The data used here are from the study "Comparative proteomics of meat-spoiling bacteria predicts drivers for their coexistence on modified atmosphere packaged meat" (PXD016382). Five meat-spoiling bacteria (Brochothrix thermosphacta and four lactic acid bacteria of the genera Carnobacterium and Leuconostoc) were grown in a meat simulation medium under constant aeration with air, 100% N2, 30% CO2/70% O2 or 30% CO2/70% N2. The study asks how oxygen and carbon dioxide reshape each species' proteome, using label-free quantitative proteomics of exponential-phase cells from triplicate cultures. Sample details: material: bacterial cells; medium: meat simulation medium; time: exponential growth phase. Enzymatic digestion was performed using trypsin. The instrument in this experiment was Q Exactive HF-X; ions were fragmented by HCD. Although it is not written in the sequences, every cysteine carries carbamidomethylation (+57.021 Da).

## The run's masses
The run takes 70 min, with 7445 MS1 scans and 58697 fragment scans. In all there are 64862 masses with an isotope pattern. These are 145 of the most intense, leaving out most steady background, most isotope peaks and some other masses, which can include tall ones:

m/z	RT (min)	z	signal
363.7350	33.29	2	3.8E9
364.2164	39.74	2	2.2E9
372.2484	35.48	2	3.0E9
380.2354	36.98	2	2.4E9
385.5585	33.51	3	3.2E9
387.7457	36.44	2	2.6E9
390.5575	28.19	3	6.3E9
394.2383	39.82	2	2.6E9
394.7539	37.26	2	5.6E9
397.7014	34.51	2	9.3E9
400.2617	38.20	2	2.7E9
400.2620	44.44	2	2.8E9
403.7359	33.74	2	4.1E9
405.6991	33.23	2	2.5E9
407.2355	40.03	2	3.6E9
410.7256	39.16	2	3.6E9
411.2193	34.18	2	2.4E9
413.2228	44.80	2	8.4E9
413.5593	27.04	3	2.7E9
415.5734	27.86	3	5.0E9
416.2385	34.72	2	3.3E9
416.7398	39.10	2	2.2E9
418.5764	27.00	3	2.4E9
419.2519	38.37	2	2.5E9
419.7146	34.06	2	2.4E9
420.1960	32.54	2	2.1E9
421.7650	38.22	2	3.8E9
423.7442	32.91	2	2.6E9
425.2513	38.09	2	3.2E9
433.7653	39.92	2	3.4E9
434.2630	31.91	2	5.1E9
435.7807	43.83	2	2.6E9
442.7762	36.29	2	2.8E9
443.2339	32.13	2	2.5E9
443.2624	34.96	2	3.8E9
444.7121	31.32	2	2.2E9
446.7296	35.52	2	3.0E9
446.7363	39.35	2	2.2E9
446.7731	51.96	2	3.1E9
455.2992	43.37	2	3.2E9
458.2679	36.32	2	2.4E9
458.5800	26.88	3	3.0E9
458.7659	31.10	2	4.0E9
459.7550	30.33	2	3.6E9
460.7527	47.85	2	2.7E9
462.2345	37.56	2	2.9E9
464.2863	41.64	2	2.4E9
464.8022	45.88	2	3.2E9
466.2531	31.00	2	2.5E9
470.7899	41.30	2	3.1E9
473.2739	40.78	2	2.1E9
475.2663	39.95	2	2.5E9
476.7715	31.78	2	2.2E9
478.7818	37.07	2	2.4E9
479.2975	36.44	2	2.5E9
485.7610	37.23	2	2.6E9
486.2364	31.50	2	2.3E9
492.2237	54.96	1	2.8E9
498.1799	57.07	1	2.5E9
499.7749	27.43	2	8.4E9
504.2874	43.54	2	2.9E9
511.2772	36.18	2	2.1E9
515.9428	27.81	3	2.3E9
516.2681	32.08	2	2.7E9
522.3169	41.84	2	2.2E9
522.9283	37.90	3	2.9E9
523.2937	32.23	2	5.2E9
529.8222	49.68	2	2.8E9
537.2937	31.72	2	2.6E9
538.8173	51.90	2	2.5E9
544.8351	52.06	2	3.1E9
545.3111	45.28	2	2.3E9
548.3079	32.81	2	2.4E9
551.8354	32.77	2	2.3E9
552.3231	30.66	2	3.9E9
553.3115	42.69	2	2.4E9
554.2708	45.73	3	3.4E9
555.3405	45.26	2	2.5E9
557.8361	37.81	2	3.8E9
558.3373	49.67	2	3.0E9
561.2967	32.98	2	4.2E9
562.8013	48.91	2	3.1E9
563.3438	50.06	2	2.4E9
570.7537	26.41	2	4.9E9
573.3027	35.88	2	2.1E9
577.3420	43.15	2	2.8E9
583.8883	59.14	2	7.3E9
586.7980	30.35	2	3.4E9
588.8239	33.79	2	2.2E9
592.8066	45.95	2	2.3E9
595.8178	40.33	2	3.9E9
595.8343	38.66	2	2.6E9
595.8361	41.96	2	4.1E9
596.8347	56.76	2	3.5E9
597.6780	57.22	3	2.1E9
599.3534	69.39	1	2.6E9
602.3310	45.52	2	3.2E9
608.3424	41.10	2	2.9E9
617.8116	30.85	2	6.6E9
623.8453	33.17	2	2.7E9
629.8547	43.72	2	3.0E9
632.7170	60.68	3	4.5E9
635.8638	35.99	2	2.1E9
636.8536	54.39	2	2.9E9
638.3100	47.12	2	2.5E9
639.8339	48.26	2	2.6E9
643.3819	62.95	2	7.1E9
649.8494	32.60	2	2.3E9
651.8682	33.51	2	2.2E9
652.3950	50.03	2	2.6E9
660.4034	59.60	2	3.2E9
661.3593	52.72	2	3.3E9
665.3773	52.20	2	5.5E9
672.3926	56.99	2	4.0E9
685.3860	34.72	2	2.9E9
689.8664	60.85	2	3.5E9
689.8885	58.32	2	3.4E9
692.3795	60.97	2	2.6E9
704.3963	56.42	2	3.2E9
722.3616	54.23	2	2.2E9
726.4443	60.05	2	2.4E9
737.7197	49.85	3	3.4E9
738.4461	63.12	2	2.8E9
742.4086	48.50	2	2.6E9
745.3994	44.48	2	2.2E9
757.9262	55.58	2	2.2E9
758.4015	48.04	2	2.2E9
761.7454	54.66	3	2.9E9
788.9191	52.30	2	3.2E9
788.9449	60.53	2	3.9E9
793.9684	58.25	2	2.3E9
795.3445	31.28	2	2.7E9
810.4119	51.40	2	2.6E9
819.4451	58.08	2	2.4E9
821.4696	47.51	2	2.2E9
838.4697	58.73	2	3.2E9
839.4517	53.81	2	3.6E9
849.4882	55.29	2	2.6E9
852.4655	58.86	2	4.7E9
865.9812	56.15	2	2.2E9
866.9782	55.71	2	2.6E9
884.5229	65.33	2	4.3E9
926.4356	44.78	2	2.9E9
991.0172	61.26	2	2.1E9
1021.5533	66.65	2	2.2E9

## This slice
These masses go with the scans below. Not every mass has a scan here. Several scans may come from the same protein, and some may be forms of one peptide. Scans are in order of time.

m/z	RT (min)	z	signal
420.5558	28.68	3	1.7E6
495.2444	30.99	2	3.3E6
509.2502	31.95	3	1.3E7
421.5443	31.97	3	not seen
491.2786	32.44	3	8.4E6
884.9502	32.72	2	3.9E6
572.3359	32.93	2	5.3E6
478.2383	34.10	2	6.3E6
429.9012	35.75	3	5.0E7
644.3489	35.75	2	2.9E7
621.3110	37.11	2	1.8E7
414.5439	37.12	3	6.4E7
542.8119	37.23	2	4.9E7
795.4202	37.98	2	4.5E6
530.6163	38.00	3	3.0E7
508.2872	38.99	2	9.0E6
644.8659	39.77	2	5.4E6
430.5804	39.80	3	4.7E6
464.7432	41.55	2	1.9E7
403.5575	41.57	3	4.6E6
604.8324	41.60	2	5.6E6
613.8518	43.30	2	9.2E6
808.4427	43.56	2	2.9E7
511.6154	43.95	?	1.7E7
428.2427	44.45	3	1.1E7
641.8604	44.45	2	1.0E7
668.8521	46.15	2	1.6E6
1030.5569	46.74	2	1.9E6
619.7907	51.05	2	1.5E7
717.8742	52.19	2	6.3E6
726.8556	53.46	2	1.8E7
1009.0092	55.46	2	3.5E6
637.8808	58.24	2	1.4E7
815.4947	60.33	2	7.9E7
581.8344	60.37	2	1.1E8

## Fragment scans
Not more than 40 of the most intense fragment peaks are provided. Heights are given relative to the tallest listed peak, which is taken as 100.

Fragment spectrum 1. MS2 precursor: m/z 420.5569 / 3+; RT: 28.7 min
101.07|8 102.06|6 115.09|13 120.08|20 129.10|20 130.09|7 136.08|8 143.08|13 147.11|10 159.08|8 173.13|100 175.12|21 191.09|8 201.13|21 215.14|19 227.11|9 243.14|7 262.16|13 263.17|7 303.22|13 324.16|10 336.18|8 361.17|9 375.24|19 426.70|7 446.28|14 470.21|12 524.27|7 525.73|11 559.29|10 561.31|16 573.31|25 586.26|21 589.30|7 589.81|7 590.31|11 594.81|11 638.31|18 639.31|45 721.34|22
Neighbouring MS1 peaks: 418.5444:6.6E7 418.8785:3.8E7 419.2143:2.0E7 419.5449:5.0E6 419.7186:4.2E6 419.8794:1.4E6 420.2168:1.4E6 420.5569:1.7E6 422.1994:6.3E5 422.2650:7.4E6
Best candidate: AADRGDLN[Deamidated]AISR
Reliability: near certain, 99%
Labelled peaks: {"y1": 175.12, "b6": 586.26, "y3": 375.24, "y5": 561.31, "y4": 446.28, "a2": 115.09, "y2": 262.16, "b2": 143.08, "y11²⁺": 594.81, "y10²⁺": 559.29}

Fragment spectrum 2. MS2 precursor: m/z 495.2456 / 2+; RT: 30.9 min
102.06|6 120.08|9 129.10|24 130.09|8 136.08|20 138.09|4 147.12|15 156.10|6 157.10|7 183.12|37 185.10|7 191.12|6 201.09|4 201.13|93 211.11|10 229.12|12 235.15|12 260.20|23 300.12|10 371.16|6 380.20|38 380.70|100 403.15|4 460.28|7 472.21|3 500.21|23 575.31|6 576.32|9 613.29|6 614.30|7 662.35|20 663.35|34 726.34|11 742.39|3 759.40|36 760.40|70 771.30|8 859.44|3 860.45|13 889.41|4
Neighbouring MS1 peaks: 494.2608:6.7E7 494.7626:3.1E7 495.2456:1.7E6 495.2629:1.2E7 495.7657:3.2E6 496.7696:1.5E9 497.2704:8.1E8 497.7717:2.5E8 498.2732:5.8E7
Best candidate: VYYDDSVK isolated at M+1
Reliability: toss-up, 50%
Other candidates: other, toss-up, 50%
Labelled peaks: {"immonium Y": 136.08, "y1": 147.12, "a2": 235.15, "y6": 726.34, "y1-NH3": 130.09, "y7": 889.41}

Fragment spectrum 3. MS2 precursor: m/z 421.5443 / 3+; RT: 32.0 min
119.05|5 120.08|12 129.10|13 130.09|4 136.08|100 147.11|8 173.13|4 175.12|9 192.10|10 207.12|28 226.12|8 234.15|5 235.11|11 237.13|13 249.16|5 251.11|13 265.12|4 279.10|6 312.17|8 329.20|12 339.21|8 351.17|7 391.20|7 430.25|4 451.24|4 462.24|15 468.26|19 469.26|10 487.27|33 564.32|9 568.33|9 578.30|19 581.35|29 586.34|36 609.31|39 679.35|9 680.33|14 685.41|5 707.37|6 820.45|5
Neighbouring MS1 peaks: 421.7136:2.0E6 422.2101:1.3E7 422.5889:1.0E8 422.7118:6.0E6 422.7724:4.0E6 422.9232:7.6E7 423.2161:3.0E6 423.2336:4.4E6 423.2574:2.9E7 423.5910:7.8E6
Best candidate: YDYLEDTSKK isolated at M+1
Reliability: very likely, 85%
Other candidates: other, long shot, 15%
Labelled peaks: {"immonium Y": 136.08, "a2": 251.11, "y1-H2O": 129.10, "y1": 147.11, "b2": 279.10, "y6": 707.37, "y7": 820.45, "y1-NH3": 130.09}

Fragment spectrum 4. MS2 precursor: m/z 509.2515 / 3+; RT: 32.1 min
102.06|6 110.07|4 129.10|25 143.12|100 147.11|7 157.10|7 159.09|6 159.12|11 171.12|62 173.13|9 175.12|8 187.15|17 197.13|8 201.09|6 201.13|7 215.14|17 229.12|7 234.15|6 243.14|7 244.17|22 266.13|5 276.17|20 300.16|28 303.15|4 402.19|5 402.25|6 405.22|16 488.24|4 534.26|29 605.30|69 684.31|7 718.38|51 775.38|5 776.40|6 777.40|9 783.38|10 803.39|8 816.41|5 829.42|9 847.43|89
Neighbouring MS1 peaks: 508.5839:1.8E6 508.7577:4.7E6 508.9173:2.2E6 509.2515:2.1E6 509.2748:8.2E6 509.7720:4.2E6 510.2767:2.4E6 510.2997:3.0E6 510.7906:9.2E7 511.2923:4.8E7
Best candidate: HQITENQWEDPK isolated at M+1
Reliability: long shot, 30%
Other candidates: ELTDSNGFTRETR, long shot, 15%; other, toss-up, 55%
Another sequence also explains some of the peaks.
Labelled peaks for the leading candidate: {"y2": 244.17, "y1": 147.11, "immonium W": 159.09, "b2": 266.13, "immonium H": 110.07, "y4": 488.24}

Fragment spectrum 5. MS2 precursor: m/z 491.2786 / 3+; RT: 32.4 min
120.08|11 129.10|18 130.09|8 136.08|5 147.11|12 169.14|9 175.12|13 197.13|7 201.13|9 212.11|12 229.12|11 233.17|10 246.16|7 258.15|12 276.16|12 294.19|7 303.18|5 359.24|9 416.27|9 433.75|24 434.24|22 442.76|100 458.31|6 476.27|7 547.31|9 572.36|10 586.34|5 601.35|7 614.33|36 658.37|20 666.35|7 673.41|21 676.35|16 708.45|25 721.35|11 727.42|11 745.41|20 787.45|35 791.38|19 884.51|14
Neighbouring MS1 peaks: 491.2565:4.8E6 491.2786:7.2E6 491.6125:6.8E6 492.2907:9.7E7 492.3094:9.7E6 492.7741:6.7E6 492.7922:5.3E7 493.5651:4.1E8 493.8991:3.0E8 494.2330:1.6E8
Best candidate: RQISELSGGQLQR
Reliability: near certain, 99%
Labelled peaks: {"b5": 614.33, "y7": 745.41, "y6": 658.37, "y1": 175.12, "b6": 727.42, "y3": 416.27, "y5": 601.35, "y2": 303.18, "a5": 586.34}

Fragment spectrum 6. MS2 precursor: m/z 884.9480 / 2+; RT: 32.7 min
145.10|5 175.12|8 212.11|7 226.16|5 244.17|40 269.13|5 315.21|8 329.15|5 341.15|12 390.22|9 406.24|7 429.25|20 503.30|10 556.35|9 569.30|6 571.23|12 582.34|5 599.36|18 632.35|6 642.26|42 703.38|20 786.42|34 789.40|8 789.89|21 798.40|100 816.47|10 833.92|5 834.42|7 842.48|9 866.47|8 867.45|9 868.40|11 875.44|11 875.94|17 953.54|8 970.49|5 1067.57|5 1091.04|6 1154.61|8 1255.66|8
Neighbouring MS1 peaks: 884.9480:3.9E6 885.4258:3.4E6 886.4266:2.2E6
Best candidate: unassigned

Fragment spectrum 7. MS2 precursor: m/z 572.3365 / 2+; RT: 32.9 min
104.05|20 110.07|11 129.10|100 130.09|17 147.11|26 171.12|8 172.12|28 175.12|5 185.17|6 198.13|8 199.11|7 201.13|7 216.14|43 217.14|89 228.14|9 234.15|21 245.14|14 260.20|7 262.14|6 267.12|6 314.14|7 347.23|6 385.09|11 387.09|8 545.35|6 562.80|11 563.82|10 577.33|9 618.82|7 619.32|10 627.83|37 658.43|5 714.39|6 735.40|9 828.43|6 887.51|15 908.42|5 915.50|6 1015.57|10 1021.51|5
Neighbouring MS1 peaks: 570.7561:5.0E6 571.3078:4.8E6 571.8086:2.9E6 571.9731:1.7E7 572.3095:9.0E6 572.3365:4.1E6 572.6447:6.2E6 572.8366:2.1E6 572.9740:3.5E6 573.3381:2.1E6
Best candidate: KQNDIVTGLR
Reliability: very likely, 90%
Labelled peaks: {"y8": 887.51, "y9": 1015.57, "p-NH3²⁺": 563.82, "y5": 545.35, "y6": 658.43, "y1": 175.12}
Probably mixed in: MISKPTDLNHTEISK (3+, m/z 571.97): y1 147.11, y2 234.15, b2 245.14, y3 347.23, y5 577.33, y6 714.39, y7 828.43

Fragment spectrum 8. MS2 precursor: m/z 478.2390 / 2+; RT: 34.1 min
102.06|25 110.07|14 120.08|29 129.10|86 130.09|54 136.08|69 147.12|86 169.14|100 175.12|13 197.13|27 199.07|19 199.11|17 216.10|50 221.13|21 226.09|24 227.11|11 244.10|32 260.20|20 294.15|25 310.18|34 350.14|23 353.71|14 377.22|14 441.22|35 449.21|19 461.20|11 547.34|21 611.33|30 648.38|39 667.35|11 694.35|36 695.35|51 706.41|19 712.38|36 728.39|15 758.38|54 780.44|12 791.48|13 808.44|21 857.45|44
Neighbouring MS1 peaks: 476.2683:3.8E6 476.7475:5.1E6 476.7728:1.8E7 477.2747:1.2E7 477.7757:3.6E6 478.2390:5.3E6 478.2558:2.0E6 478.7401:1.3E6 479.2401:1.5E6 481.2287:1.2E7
Best candidate: NETGIFM[Oxidation]K
Reliability: near certain, 99%
Labelled peaks: {"y1": 147.12, "y1-H2O": 129.10, "y1-NH3": 130.09, "y6-NH3": 695.35, "a2": 216.10, "y6-CH4SO": 648.38, "y6": 712.38, "y3": 441.22, "b2": 244.10, "y5": 611.33, "immonium F": 120.08, "y2": 294.15, "immonium E": 102.06, "b2-H2O": 226.09, "y3-CH4SO": 377.22}

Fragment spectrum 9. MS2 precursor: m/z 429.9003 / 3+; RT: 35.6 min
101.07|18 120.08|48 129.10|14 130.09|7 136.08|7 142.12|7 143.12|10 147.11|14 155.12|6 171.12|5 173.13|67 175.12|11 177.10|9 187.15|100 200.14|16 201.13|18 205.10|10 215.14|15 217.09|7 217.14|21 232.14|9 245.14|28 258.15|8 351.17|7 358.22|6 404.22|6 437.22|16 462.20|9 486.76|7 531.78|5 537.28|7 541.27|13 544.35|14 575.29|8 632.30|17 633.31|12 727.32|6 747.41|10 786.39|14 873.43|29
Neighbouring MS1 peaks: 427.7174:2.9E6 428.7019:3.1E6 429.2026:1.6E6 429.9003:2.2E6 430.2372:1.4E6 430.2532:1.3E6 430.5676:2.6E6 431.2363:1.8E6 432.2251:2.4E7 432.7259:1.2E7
Best candidate: TITVGFQHAADK
Reliability: near certain, 99%
Labelled peaks: {"a2": 187.15, "int TV-CO": 173.13, "immonium F": 120.08, "y8": 873.43, "immonium Q": 101.07, "int TV": 201.13, "y8²⁺": 437.22, "b2": 215.14, "y1": 147.11, "y1-H2O": 129.10, "b7": 747.41, "int GF": 205.10, "int GF-CO": 177.10, "int TVG": 258.15, "y9²⁺": 486.76, "y1-NH3": 130.09, "y10²⁺": 537.28, "y4": 404.22}

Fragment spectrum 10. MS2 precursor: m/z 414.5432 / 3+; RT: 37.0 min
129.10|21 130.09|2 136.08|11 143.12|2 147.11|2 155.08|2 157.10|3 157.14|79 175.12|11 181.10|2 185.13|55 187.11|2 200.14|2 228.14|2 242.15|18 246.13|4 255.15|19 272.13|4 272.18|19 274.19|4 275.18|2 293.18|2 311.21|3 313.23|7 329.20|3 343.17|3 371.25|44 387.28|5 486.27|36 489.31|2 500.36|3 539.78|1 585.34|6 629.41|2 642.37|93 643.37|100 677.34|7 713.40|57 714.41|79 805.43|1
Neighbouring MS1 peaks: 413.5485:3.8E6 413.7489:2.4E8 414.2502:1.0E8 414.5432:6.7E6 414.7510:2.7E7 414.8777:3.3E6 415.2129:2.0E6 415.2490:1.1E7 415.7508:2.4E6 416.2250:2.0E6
Best candidate: YCIKPEFER
Reliability: very likely, 90%
Labelled peaks: {"immonium Y": 136.08, "y1": 175.12, "y5": 677.34, "y6": 805.43, "y8²⁺": 539.78}

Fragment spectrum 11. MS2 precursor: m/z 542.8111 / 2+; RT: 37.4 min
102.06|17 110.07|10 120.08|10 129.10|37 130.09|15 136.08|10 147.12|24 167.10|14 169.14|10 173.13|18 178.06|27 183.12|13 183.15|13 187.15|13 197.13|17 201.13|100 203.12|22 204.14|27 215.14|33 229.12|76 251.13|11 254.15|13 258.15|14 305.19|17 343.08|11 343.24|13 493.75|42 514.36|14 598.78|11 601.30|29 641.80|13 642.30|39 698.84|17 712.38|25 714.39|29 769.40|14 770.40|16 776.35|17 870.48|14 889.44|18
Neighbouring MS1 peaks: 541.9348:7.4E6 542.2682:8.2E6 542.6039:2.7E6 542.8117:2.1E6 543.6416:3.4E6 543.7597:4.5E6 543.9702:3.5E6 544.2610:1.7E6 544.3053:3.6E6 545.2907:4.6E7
Best candidate: LTGVLGPN[Deamidated]GAGK
Reliability: likely, 80%
Other candidates: other, long shot, 20%
Labelled peaks: {"y1-H2O": 129.10, "b2": 215.14, "y8": 714.39, "y7": 601.30, "y2": 204.14, "y1": 147.12, "b2-H2O": 197.13, "y1-NH3": 130.09, "y10": 870.48, "y3-NH3": 258.15, "b3-H2O": 254.15, "a2": 187.15}

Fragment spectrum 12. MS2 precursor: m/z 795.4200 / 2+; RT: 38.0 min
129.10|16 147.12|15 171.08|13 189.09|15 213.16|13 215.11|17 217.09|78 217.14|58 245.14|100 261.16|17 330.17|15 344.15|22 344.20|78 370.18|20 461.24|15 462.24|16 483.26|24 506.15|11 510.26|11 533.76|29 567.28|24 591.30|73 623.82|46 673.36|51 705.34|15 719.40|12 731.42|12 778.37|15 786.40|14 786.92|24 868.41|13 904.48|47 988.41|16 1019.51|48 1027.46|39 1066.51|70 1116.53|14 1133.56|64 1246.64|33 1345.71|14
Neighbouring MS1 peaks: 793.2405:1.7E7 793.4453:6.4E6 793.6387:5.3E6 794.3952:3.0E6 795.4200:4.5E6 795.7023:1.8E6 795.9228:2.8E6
Best candidate: VDELDSSIINKDNK
Reliability: very likely, 90%
Labelled peaks: {"b3": 344.15, "b2": 215.11, "y2": 261.16, "y1-H2O": 129.10, "y1": 147.12, "p-H2O²⁺": 786.40, "y6": 731.42}
Probably mixed in: TDLPGSQICCGQPTYNSGYHK (3+, m/z 795.03): b2 217.09, b3 330.17, y5 591.30, y6 705.34, y7 868.41, y9 1066.51

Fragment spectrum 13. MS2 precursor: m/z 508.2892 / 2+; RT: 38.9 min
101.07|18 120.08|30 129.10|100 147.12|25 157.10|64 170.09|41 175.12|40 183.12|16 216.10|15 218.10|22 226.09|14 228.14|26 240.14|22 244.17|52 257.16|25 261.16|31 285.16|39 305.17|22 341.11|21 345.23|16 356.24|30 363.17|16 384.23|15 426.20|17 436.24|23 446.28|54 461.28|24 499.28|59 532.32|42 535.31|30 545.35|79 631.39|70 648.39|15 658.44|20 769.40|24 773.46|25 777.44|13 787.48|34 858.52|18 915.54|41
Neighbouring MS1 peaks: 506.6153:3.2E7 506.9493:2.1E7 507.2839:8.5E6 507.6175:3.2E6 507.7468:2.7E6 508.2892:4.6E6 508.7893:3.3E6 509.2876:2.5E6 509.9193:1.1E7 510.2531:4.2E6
Relative to scan 7, this peptide measures about 128.09 Da lighter. The peaks in common include scan 7's y1, y5 and y6.
Best candidate: QNDIVTGLR
Reliability: near certain, 99%
Labelled peaks: {"y5": 545.35, "p-H2O²⁺": 499.28, "y4": 446.28, "y1": 175.12, "y7": 773.46, "b3-NH3": 341.11, "y6": 658.44, "a1": 101.07, "y3": 345.23, "b2-NH3": 226.09}

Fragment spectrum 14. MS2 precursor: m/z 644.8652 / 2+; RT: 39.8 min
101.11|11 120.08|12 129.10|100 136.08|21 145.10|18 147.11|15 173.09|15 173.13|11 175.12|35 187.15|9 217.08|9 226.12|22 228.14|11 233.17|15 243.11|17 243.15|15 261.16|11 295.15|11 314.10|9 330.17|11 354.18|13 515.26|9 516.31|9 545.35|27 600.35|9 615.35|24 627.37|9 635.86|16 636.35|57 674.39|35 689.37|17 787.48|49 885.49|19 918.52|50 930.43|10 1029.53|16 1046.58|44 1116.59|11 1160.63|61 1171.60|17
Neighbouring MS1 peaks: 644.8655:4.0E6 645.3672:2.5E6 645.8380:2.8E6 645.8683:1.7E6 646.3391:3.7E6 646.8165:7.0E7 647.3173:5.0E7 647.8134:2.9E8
Best candidate: KNQMLESGLIR
Reliability: near certain, 99%
Labelled peaks: {"y10": 1160.63, "p-NH3²⁺": 636.35, "y8": 918.52, "y7": 787.48, "y9": 1046.58, "y6": 674.39, "y1": 175.12, "y5": 545.35, "b2-NH3": 226.12, "int NQ": 243.11, "p-H2O²⁺": 635.86, "b2": 243.15, "b3-NH3": 354.18, "int LES": 330.17, "a1": 101.11, "int ES": 217.08}

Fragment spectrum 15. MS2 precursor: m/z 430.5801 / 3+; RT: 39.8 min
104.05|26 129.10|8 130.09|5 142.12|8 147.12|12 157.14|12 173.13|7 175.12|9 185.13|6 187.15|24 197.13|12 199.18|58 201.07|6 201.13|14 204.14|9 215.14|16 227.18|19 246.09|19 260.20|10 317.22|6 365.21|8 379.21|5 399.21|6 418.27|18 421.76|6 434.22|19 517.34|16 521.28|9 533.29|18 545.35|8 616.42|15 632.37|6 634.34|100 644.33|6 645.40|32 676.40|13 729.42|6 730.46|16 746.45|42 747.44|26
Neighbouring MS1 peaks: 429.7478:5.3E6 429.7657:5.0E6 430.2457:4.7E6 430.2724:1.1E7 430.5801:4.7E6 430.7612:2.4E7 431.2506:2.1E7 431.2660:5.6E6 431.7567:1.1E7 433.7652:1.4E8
Best candidate: KNQMLESGLIR isolated at M+1
Reliability: long shot, 30%
Other candidates: SDARITIISEGK, long shot, 20%; other, toss-up, 50%
Another sequence also explains some of the peaks.
Labelled peaks for the leading candidate: {"immonium M": 104.05, "y1": 175.12, "y5": 545.35}

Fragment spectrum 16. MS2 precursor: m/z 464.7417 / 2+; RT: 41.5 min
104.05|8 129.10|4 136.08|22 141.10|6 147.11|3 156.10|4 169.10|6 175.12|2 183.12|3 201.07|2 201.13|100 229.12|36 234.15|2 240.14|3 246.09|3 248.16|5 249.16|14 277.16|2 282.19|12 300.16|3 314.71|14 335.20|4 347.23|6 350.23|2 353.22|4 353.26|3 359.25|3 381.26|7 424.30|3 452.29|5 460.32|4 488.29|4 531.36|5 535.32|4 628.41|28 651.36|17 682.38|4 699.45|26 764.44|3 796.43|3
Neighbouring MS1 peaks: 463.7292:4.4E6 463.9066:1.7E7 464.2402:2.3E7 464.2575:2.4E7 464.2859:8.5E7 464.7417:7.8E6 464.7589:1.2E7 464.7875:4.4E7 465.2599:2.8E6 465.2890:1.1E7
Best candidate: MNFSITSK isolated at M+1
Reliability: likely, 80%
Other candidates: other, long shot, 20%
Labelled peaks: {"immonium M": 104.05, "y1-H2O": 129.10, "y6": 682.38, "y5": 535.32, "y3": 335.20, "y1": 147.11, "b2": 246.09, "y7": 796.43, "y2": 234.15}

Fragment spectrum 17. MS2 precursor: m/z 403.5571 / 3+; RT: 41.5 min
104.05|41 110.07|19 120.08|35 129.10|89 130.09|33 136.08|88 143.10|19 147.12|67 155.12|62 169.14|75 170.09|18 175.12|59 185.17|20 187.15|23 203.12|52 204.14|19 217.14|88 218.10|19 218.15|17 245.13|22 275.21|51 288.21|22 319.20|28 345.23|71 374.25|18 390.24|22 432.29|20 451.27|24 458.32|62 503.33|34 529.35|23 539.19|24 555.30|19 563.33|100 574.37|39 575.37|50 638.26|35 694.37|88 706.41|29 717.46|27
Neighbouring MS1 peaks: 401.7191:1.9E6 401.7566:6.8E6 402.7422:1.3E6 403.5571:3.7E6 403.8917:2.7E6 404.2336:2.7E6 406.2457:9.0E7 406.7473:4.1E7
Best candidate: DNGHDVIIGIR
Reliability: near certain, 99%
Labelled peaks: {"y3": 345.23, "y4": 458.32, "y1": 175.12, "b6": 638.26, "b5": 539.19, "y2": 288.21, "immonium H": 110.07}

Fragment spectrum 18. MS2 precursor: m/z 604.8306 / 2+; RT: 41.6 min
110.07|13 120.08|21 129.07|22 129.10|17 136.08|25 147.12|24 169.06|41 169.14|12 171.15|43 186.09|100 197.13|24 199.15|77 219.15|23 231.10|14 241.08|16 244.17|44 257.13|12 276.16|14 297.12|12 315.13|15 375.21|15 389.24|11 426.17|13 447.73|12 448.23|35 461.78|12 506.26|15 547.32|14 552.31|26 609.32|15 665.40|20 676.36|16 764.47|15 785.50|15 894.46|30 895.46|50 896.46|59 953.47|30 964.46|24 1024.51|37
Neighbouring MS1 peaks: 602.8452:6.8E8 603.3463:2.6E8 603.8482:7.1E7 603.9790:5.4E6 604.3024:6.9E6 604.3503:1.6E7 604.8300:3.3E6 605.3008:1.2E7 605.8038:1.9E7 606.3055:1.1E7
Best candidate: DNGHDVIIGIR
Reliability: very likely, 90%
Labelled peaks: {"y7": 785.50, "y10²⁺": 547.32, "immonium H": 110.07, "y8²⁺": 461.78}

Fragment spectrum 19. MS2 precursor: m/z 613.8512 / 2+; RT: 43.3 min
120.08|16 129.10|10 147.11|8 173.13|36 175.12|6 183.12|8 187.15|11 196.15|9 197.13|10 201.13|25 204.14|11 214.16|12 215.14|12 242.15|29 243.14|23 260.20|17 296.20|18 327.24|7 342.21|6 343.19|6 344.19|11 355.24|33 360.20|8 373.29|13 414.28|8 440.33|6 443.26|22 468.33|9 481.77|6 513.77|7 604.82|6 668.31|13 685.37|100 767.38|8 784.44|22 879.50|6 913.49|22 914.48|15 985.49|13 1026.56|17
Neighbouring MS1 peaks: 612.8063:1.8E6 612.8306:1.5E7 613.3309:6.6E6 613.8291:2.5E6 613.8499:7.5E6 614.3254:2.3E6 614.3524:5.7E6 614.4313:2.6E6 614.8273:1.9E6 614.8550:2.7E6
Best candidate: VTIEVPVEGQR
Reliability: near certain, 99%
Labelled peaks: {"y6": 685.37, "a2": 173.13, "b2": 201.13, "int IE": 243.14, "y8": 913.49, "b4": 443.26, "y7": 784.44, "b3-H2O": 296.20, "y9": 1026.56, "int TI": 215.14, "int TIE": 344.19, "int TI-CO": 187.15, "int VP": 197.13, "b2-H2O": 183.12, "y3": 360.20, "y6²⁺": 343.19, "y1": 175.12, "int IEV": 342.21}

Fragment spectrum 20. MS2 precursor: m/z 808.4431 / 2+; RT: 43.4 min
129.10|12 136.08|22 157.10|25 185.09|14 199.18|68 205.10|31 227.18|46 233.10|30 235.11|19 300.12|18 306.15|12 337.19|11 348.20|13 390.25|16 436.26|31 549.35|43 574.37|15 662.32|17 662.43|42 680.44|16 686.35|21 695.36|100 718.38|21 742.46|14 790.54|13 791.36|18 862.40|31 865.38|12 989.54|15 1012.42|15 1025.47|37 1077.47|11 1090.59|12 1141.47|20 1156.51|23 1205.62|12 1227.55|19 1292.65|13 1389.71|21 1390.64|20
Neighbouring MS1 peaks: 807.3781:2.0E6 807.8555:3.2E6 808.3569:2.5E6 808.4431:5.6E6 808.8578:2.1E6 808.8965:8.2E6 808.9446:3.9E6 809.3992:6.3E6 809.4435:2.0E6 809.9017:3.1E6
Best candidate: LIPSDTGTITLNNEK
Reliability: very likely, 90%
Labelled peaks: {"y13²⁺": 695.36, "a2": 199.18, "b2": 227.18, "y13-H2O²⁺": 686.35, "y13": 1389.71, "y6": 718.38, "int PSD": 300.12, "y9": 989.54, "y12": 1292.65, "y1-H2O": 129.10, "y10": 1090.59, "y11": 1205.62}
Probably mixed in: ILYAMYAEGNTNEK (2+, m/z 808.90): y6 662.32, y7 791.36, y8 862.40, y9 1025.47, y10 1156.51, y11 1227.55

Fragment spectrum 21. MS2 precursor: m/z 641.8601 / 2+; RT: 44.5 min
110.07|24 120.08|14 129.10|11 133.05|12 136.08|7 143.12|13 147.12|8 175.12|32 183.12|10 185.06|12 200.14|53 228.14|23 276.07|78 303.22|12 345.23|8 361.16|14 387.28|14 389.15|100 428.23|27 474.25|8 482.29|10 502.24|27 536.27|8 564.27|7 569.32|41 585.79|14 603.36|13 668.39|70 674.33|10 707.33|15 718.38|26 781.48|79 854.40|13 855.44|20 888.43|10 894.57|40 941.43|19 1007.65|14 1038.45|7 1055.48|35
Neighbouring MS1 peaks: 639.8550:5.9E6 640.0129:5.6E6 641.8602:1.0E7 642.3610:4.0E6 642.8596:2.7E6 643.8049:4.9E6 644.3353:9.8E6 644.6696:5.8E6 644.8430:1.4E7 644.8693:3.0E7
Best candidate: CDLLIVSHGIR
Reliability: near certain, 99%
Labelled peaks: {"b3": 389.15, "y7": 781.48, "b2": 276.07, "y6": 668.39, "y5": 569.32, "y8": 894.57, "y1": 175.12, "b4": 502.24, "immonium H": 110.07, "a3": 361.16, "y9": 1007.65, "a1": 133.05, "y4": 482.29, "a4": 474.25, "y3": 345.23}

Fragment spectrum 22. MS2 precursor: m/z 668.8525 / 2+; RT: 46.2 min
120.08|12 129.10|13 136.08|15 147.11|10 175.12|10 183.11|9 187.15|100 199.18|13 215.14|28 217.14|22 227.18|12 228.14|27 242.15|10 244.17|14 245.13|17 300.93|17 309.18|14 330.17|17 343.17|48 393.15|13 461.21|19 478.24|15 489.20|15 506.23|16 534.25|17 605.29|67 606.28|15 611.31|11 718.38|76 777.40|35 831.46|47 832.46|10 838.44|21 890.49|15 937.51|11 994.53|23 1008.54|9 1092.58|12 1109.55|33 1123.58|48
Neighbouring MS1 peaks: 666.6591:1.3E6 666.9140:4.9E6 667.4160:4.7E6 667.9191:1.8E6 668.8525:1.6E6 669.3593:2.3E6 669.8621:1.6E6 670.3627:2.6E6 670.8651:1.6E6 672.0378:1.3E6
Best candidate: LNDYLIANNMR
Reliability: very likely, 90%
Labelled peaks: {"y6": 718.38, "y5": 605.29, "b3": 343.17, "y7": 831.46, "y9": 1109.55, "b2": 228.14, "y8": 994.53, "y4": 534.25, "b4": 506.23, "immonium Y": 136.08, "b4-NH3": 489.20, "a4": 478.24, "int NDY": 393.15, "y1": 175.12}

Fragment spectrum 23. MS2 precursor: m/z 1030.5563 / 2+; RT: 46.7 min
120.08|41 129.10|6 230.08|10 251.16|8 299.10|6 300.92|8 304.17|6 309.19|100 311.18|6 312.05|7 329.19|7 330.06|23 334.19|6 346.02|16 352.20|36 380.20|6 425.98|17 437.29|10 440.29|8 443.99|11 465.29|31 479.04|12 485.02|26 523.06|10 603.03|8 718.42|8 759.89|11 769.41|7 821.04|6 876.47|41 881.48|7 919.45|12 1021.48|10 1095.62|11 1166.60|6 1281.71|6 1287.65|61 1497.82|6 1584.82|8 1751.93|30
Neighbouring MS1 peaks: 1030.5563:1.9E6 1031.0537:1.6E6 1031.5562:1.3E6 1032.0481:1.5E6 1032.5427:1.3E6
Best candidate: ITNFSTDSVTLYSENLKK
Reliability: very likely, 90%
Labelled peaks: {"immonium F": 120.08, "y9": 1095.62, "y14": 1584.82, "y6": 718.42, "b3": 329.19, "y7": 881.48, "y1-H2O": 129.10, "b3-H2O": 311.18, "y11": 1281.71}

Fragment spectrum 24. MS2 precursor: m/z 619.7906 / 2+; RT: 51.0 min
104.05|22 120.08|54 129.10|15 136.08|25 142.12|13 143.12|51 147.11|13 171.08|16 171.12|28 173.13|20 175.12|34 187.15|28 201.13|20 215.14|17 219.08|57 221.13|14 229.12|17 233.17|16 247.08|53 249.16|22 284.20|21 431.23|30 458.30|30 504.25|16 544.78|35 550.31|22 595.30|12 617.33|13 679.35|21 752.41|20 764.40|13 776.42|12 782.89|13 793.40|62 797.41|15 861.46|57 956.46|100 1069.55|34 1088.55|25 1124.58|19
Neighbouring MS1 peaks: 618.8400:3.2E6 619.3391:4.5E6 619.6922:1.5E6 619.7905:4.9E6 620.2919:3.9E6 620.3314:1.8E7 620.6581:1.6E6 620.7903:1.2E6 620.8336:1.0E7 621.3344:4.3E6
Best candidate: DMMPFIDQNK
Reliability: near certain, 99%
Labelled peaks: {"a2": 219.08, "y7": 861.46, "immonium F": 120.08, "b2": 247.08, "y7²⁺": 431.23, "immonium M": 104.05, "y4": 504.25, "y1-H2O": 129.10, "y5": 617.33, "y6": 764.40, "y1": 147.11}

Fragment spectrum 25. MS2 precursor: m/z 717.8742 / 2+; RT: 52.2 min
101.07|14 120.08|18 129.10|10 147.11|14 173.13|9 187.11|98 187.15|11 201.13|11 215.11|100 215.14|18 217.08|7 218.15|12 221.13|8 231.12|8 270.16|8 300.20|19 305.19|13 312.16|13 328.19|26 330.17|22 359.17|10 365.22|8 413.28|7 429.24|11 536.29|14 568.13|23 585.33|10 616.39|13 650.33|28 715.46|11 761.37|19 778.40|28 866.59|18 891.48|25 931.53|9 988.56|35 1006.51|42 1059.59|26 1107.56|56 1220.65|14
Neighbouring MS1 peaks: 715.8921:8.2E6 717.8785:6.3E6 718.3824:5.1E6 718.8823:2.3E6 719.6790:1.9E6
Best candidate: DVLTDIQNGNFAK
Reliability: near certain, 99%
Labelled peaks: {"b2": 215.11, "a2": 187.11, "y10": 1107.56, "y9": 1006.51, "y6": 650.33, "y7": 778.40, "b3": 328.19, "y8": 891.48, "int LTD": 330.17, "y7-NH3": 761.37, "a3": 300.20, "int LT": 215.14, "immonium F": 120.08, "y5": 536.29, "immonium Q": 101.07, "y1": 147.11, "y11": 1220.65, "int LTD-H2O": 312.16, "y2": 218.15, "int LT-CO": 187.15, "y2-NH3": 201.13, "b4": 429.24, "y1-H2O": 129.10, "y3": 365.22, "int TD": 217.08}

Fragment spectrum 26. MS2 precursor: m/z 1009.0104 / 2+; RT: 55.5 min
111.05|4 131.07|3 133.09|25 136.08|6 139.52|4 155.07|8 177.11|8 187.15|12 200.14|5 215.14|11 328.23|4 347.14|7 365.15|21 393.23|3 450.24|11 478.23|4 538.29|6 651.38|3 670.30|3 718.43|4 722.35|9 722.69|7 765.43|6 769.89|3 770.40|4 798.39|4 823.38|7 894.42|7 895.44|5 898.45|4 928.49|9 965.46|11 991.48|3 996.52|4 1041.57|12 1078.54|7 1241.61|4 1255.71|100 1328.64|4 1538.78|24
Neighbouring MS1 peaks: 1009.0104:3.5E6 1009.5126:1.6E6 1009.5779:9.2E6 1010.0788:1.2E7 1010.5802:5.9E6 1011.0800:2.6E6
Best candidate: YSNIPLSYIAAGSGNDFAR isolated at M+1
Reliability: near certain, 99%
Labelled peaks: {"y15": 1538.78, "b3": 365.15, "a4": 450.24, "y10": 965.46, "y8": 823.38, "y9": 894.42, "b3-H2O": 347.14, "y11": 1078.54, "immonium Y": 136.08, "y13": 1328.64, "b4": 478.23, "y12": 1241.61, "y15²⁺+i": 770.40, "y15²⁺": 769.89, "y3": 393.23}

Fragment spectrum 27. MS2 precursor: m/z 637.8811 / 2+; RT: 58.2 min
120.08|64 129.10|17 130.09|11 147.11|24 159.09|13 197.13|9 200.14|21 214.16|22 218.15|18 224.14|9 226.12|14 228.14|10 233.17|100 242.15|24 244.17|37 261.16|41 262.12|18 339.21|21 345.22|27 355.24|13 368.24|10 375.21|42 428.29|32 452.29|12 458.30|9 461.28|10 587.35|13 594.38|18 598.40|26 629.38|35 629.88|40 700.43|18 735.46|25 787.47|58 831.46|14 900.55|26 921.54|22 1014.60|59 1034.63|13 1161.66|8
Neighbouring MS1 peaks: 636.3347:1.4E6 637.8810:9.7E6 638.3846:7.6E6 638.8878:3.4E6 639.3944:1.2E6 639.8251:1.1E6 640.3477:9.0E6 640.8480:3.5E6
Best candidate: LFNLSLEITPK
Reliability: near certain, 99%
Labelled peaks: {"a2": 233.17, "immonium F": 120.08, "y9": 1014.60, "y7": 787.47, "b3": 375.21, "b2": 261.16, "y2": 244.17, "y3": 345.22, "y8": 900.55, "y1": 147.11, "int NL-CO": 200.14, "int FN": 262.12, "y6": 700.43, "y1-H2O": 129.10, "y5": 587.35, "y1-NH3": 130.09, "int NL": 228.14, "y4": 458.30, "y10": 1161.66}

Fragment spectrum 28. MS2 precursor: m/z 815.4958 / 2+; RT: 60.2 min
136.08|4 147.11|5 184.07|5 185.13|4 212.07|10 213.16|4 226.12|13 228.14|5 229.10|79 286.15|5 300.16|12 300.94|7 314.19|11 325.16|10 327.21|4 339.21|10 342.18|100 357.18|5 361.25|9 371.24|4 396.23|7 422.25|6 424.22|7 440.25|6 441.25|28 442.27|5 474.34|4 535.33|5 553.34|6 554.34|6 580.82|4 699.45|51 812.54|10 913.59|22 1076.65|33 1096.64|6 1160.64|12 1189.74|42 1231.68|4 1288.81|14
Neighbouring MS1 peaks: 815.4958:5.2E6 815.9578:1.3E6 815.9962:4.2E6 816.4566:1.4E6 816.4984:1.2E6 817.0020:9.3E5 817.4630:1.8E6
Best candidate: NNLVLYTLPQITIK
Reliability: near certain, 99%
Labelled peaks: {"b3": 342.18, "b2": 229.10, "y6": 699.45, "y10": 1189.74, "y9": 1076.65, "b4": 441.25, "y8": 913.59, "y11": 1288.81, "int PQ": 226.12, "a3": 314.19, "b2-NH3": 212.07, "int LPQ": 339.21, "y7": 812.54, "b3-NH3": 325.16, "y3": 361.25, "b4-NH3": 424.22, "b5": 554.34, "int TLPQ": 440.25, "int PQITI": 553.34, "y1": 147.11, "int NL": 228.14, "int NLV": 327.21, "y4": 474.34, "immonium Y": 136.08, "int LV": 213.16}

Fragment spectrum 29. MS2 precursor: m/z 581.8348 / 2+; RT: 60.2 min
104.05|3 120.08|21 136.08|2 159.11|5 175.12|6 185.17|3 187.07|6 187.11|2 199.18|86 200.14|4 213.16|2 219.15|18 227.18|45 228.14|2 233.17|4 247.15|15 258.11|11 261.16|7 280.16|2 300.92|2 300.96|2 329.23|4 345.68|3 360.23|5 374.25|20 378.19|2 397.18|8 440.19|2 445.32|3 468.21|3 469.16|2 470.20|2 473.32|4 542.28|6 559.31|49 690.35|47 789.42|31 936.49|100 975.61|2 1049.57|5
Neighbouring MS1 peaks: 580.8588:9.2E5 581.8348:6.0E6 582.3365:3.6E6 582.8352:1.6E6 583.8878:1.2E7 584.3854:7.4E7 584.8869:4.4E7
Best candidate: IIFVMPTWR
Reliability: near certain, 99%
Labelled peaks: {"y7": 936.49, "a2": 199.18, "y4": 559.31, "y5": 690.35, "b2": 227.18, "y6": 789.42, "immonium F": 120.08, "b3": 374.25, "int FV-CO": 219.15, "int FV": 247.15, "int IF": 261.16, "y1": 175.12, "y4-NH3": 542.28, "y8": 1049.57, "int IFV": 360.23, "int IF-CO": 233.17, "b4": 473.32, "y5²⁺": 345.68, "a4": 445.32, "y4²⁺": 280.16, "int FVM": 378.19}

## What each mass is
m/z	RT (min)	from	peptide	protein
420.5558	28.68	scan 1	AADRGDLN[Deamidated]AISR	levF
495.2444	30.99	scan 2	VYYDDSVK isolated at M+1 (uncertain)	ilvC, if the peptide is right
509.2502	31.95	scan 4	HQITENQWEDPK isolated at M+1 (only a guess)	ylxM, if the peptide is right
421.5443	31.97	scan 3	YDYLEDTSKK isolated at M+1	Uncharacterized protein (A0A291BW23)
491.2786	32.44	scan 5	RQISELSGGQLQR	mntB
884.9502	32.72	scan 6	not assigned	-
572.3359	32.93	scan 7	KQNDIVTGLR	ylxM
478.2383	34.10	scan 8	NETGIFM[Oxidation]K	Uncharacterized protein (A0A291BW23)
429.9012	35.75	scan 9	TITVGFQHAADK	levF
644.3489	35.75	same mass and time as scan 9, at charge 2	TITVGFQHAADK	levF
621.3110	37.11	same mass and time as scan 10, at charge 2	YCIKPEFER	Uncharacterized protein (A0A291BW23)
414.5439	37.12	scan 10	YCIKPEFER	Uncharacterized protein (A0A291BW23)
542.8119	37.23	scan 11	LTGVLGPN[Deamidated]GAGK (uncertain)	mntB, if the peptide is right
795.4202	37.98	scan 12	VDELDSSIINKDNK	Uncharacterized protein (A0A291BW23)
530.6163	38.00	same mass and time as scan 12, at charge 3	VDELDSSIINKDNK	Uncharacterized protein (A0A291BW23)
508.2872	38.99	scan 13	QNDIVTGLR	ylxM
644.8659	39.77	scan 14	KNQMLESGLIR	Uncharacterized protein (A0A291BW23)
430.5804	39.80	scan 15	KNQMLESGLIR isolated at M+1 (only a guess)	Uncharacterized protein (A0A291BW23), if the peptide is right
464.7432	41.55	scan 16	MNFSITSK isolated at M+1 (uncertain)	Uncharacterized protein (A0A291BW23), if the peptide is right
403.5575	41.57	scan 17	DNGHDVIIGIR	ilvC
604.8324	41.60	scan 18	DNGHDVIIGIR	ilvC
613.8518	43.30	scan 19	VTIEVPVEGQR	Phospholipid kinase (A0A1D2LW55)
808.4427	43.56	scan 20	LIPSDTGTITLNNEK	mntB
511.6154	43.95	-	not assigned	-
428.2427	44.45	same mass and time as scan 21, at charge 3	CDLLIVSHGIR	Uncharacterized protein (A0A291BW23)
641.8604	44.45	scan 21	CDLLIVSHGIR	Uncharacterized protein (A0A291BW23)
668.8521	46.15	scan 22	LNDYLIANNMR	Uncharacterized protein (A0A291BW23)
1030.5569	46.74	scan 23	ITNFSTDSVTLYSENLKK	Uncharacterized protein (A0A291BW23)
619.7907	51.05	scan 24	DMMPFIDQNK	ilvC
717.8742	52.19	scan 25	DVLTDIQNGNFAK	ilvC
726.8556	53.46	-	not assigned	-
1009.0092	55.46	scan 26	YSNIPLSYIAAGSGNDFAR isolated at M+1	Phospholipid kinase (A0A1D2LW55)
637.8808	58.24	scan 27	LFNLSLEITPK	Uncharacterized protein (A0A291BW23)
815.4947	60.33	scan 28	NNLVLYTLPQITIK	Uncharacterized protein (A0A291BW23)
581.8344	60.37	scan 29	IIFVMPTWR	Uncharacterized protein (A0A291BW23)

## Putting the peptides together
- Scans 1 and 9: 2 peptides of PTS mannose/fructose/sorbose transporter subunit IIC (levF, A0A1D2KXC6). These scans cover residues 115-138 of its 271 residues.
- Scans 3, 8, 10, 12, 14, 21, 22, 23, 27, 28 and 29: 11 peptides of Uncharacterized protein (CNY62_02905, A0A291BW23). These scans cover residues 533-546, 608-648, 709-719, 849-859, 910-917, 923-943, 948-956 and 984-994 of its 1141 residues. Scans 15 and 16 may belong here too.
- Scans 5 and 20: 2 peptides of Manganese ABC transporter (ATP-binding protein) (mntB, A0A2X0QLX6). These scans cover residues 49-63 and 124-136 of its 230 residues. Scan 11 may belong here too.
- Scans 7 and 13: 2 peptides of UPF0122 protein BTBSAS_80082 (ylxM, A0A1D2K7J0). These scans cover residues 77-86 of its 112 residues. Scan 4 may belong here too.
- Scans 17, 18, 24 and 25: 3 peptides of Ketol-acid reductoisomerase (NADP(+)) (ilvC, A0A1D2JR28). These scans cover residues 38-48, 276-288 and 322-331 of its 331 residues. Scan 2 may belong here too.
- Scans 19 and 26: 2 peptides of Phospholipid kinase (CNY62_08105, A0A1D2LW55). These scans cover residues 94-112 and 287-297 of its 320 residues.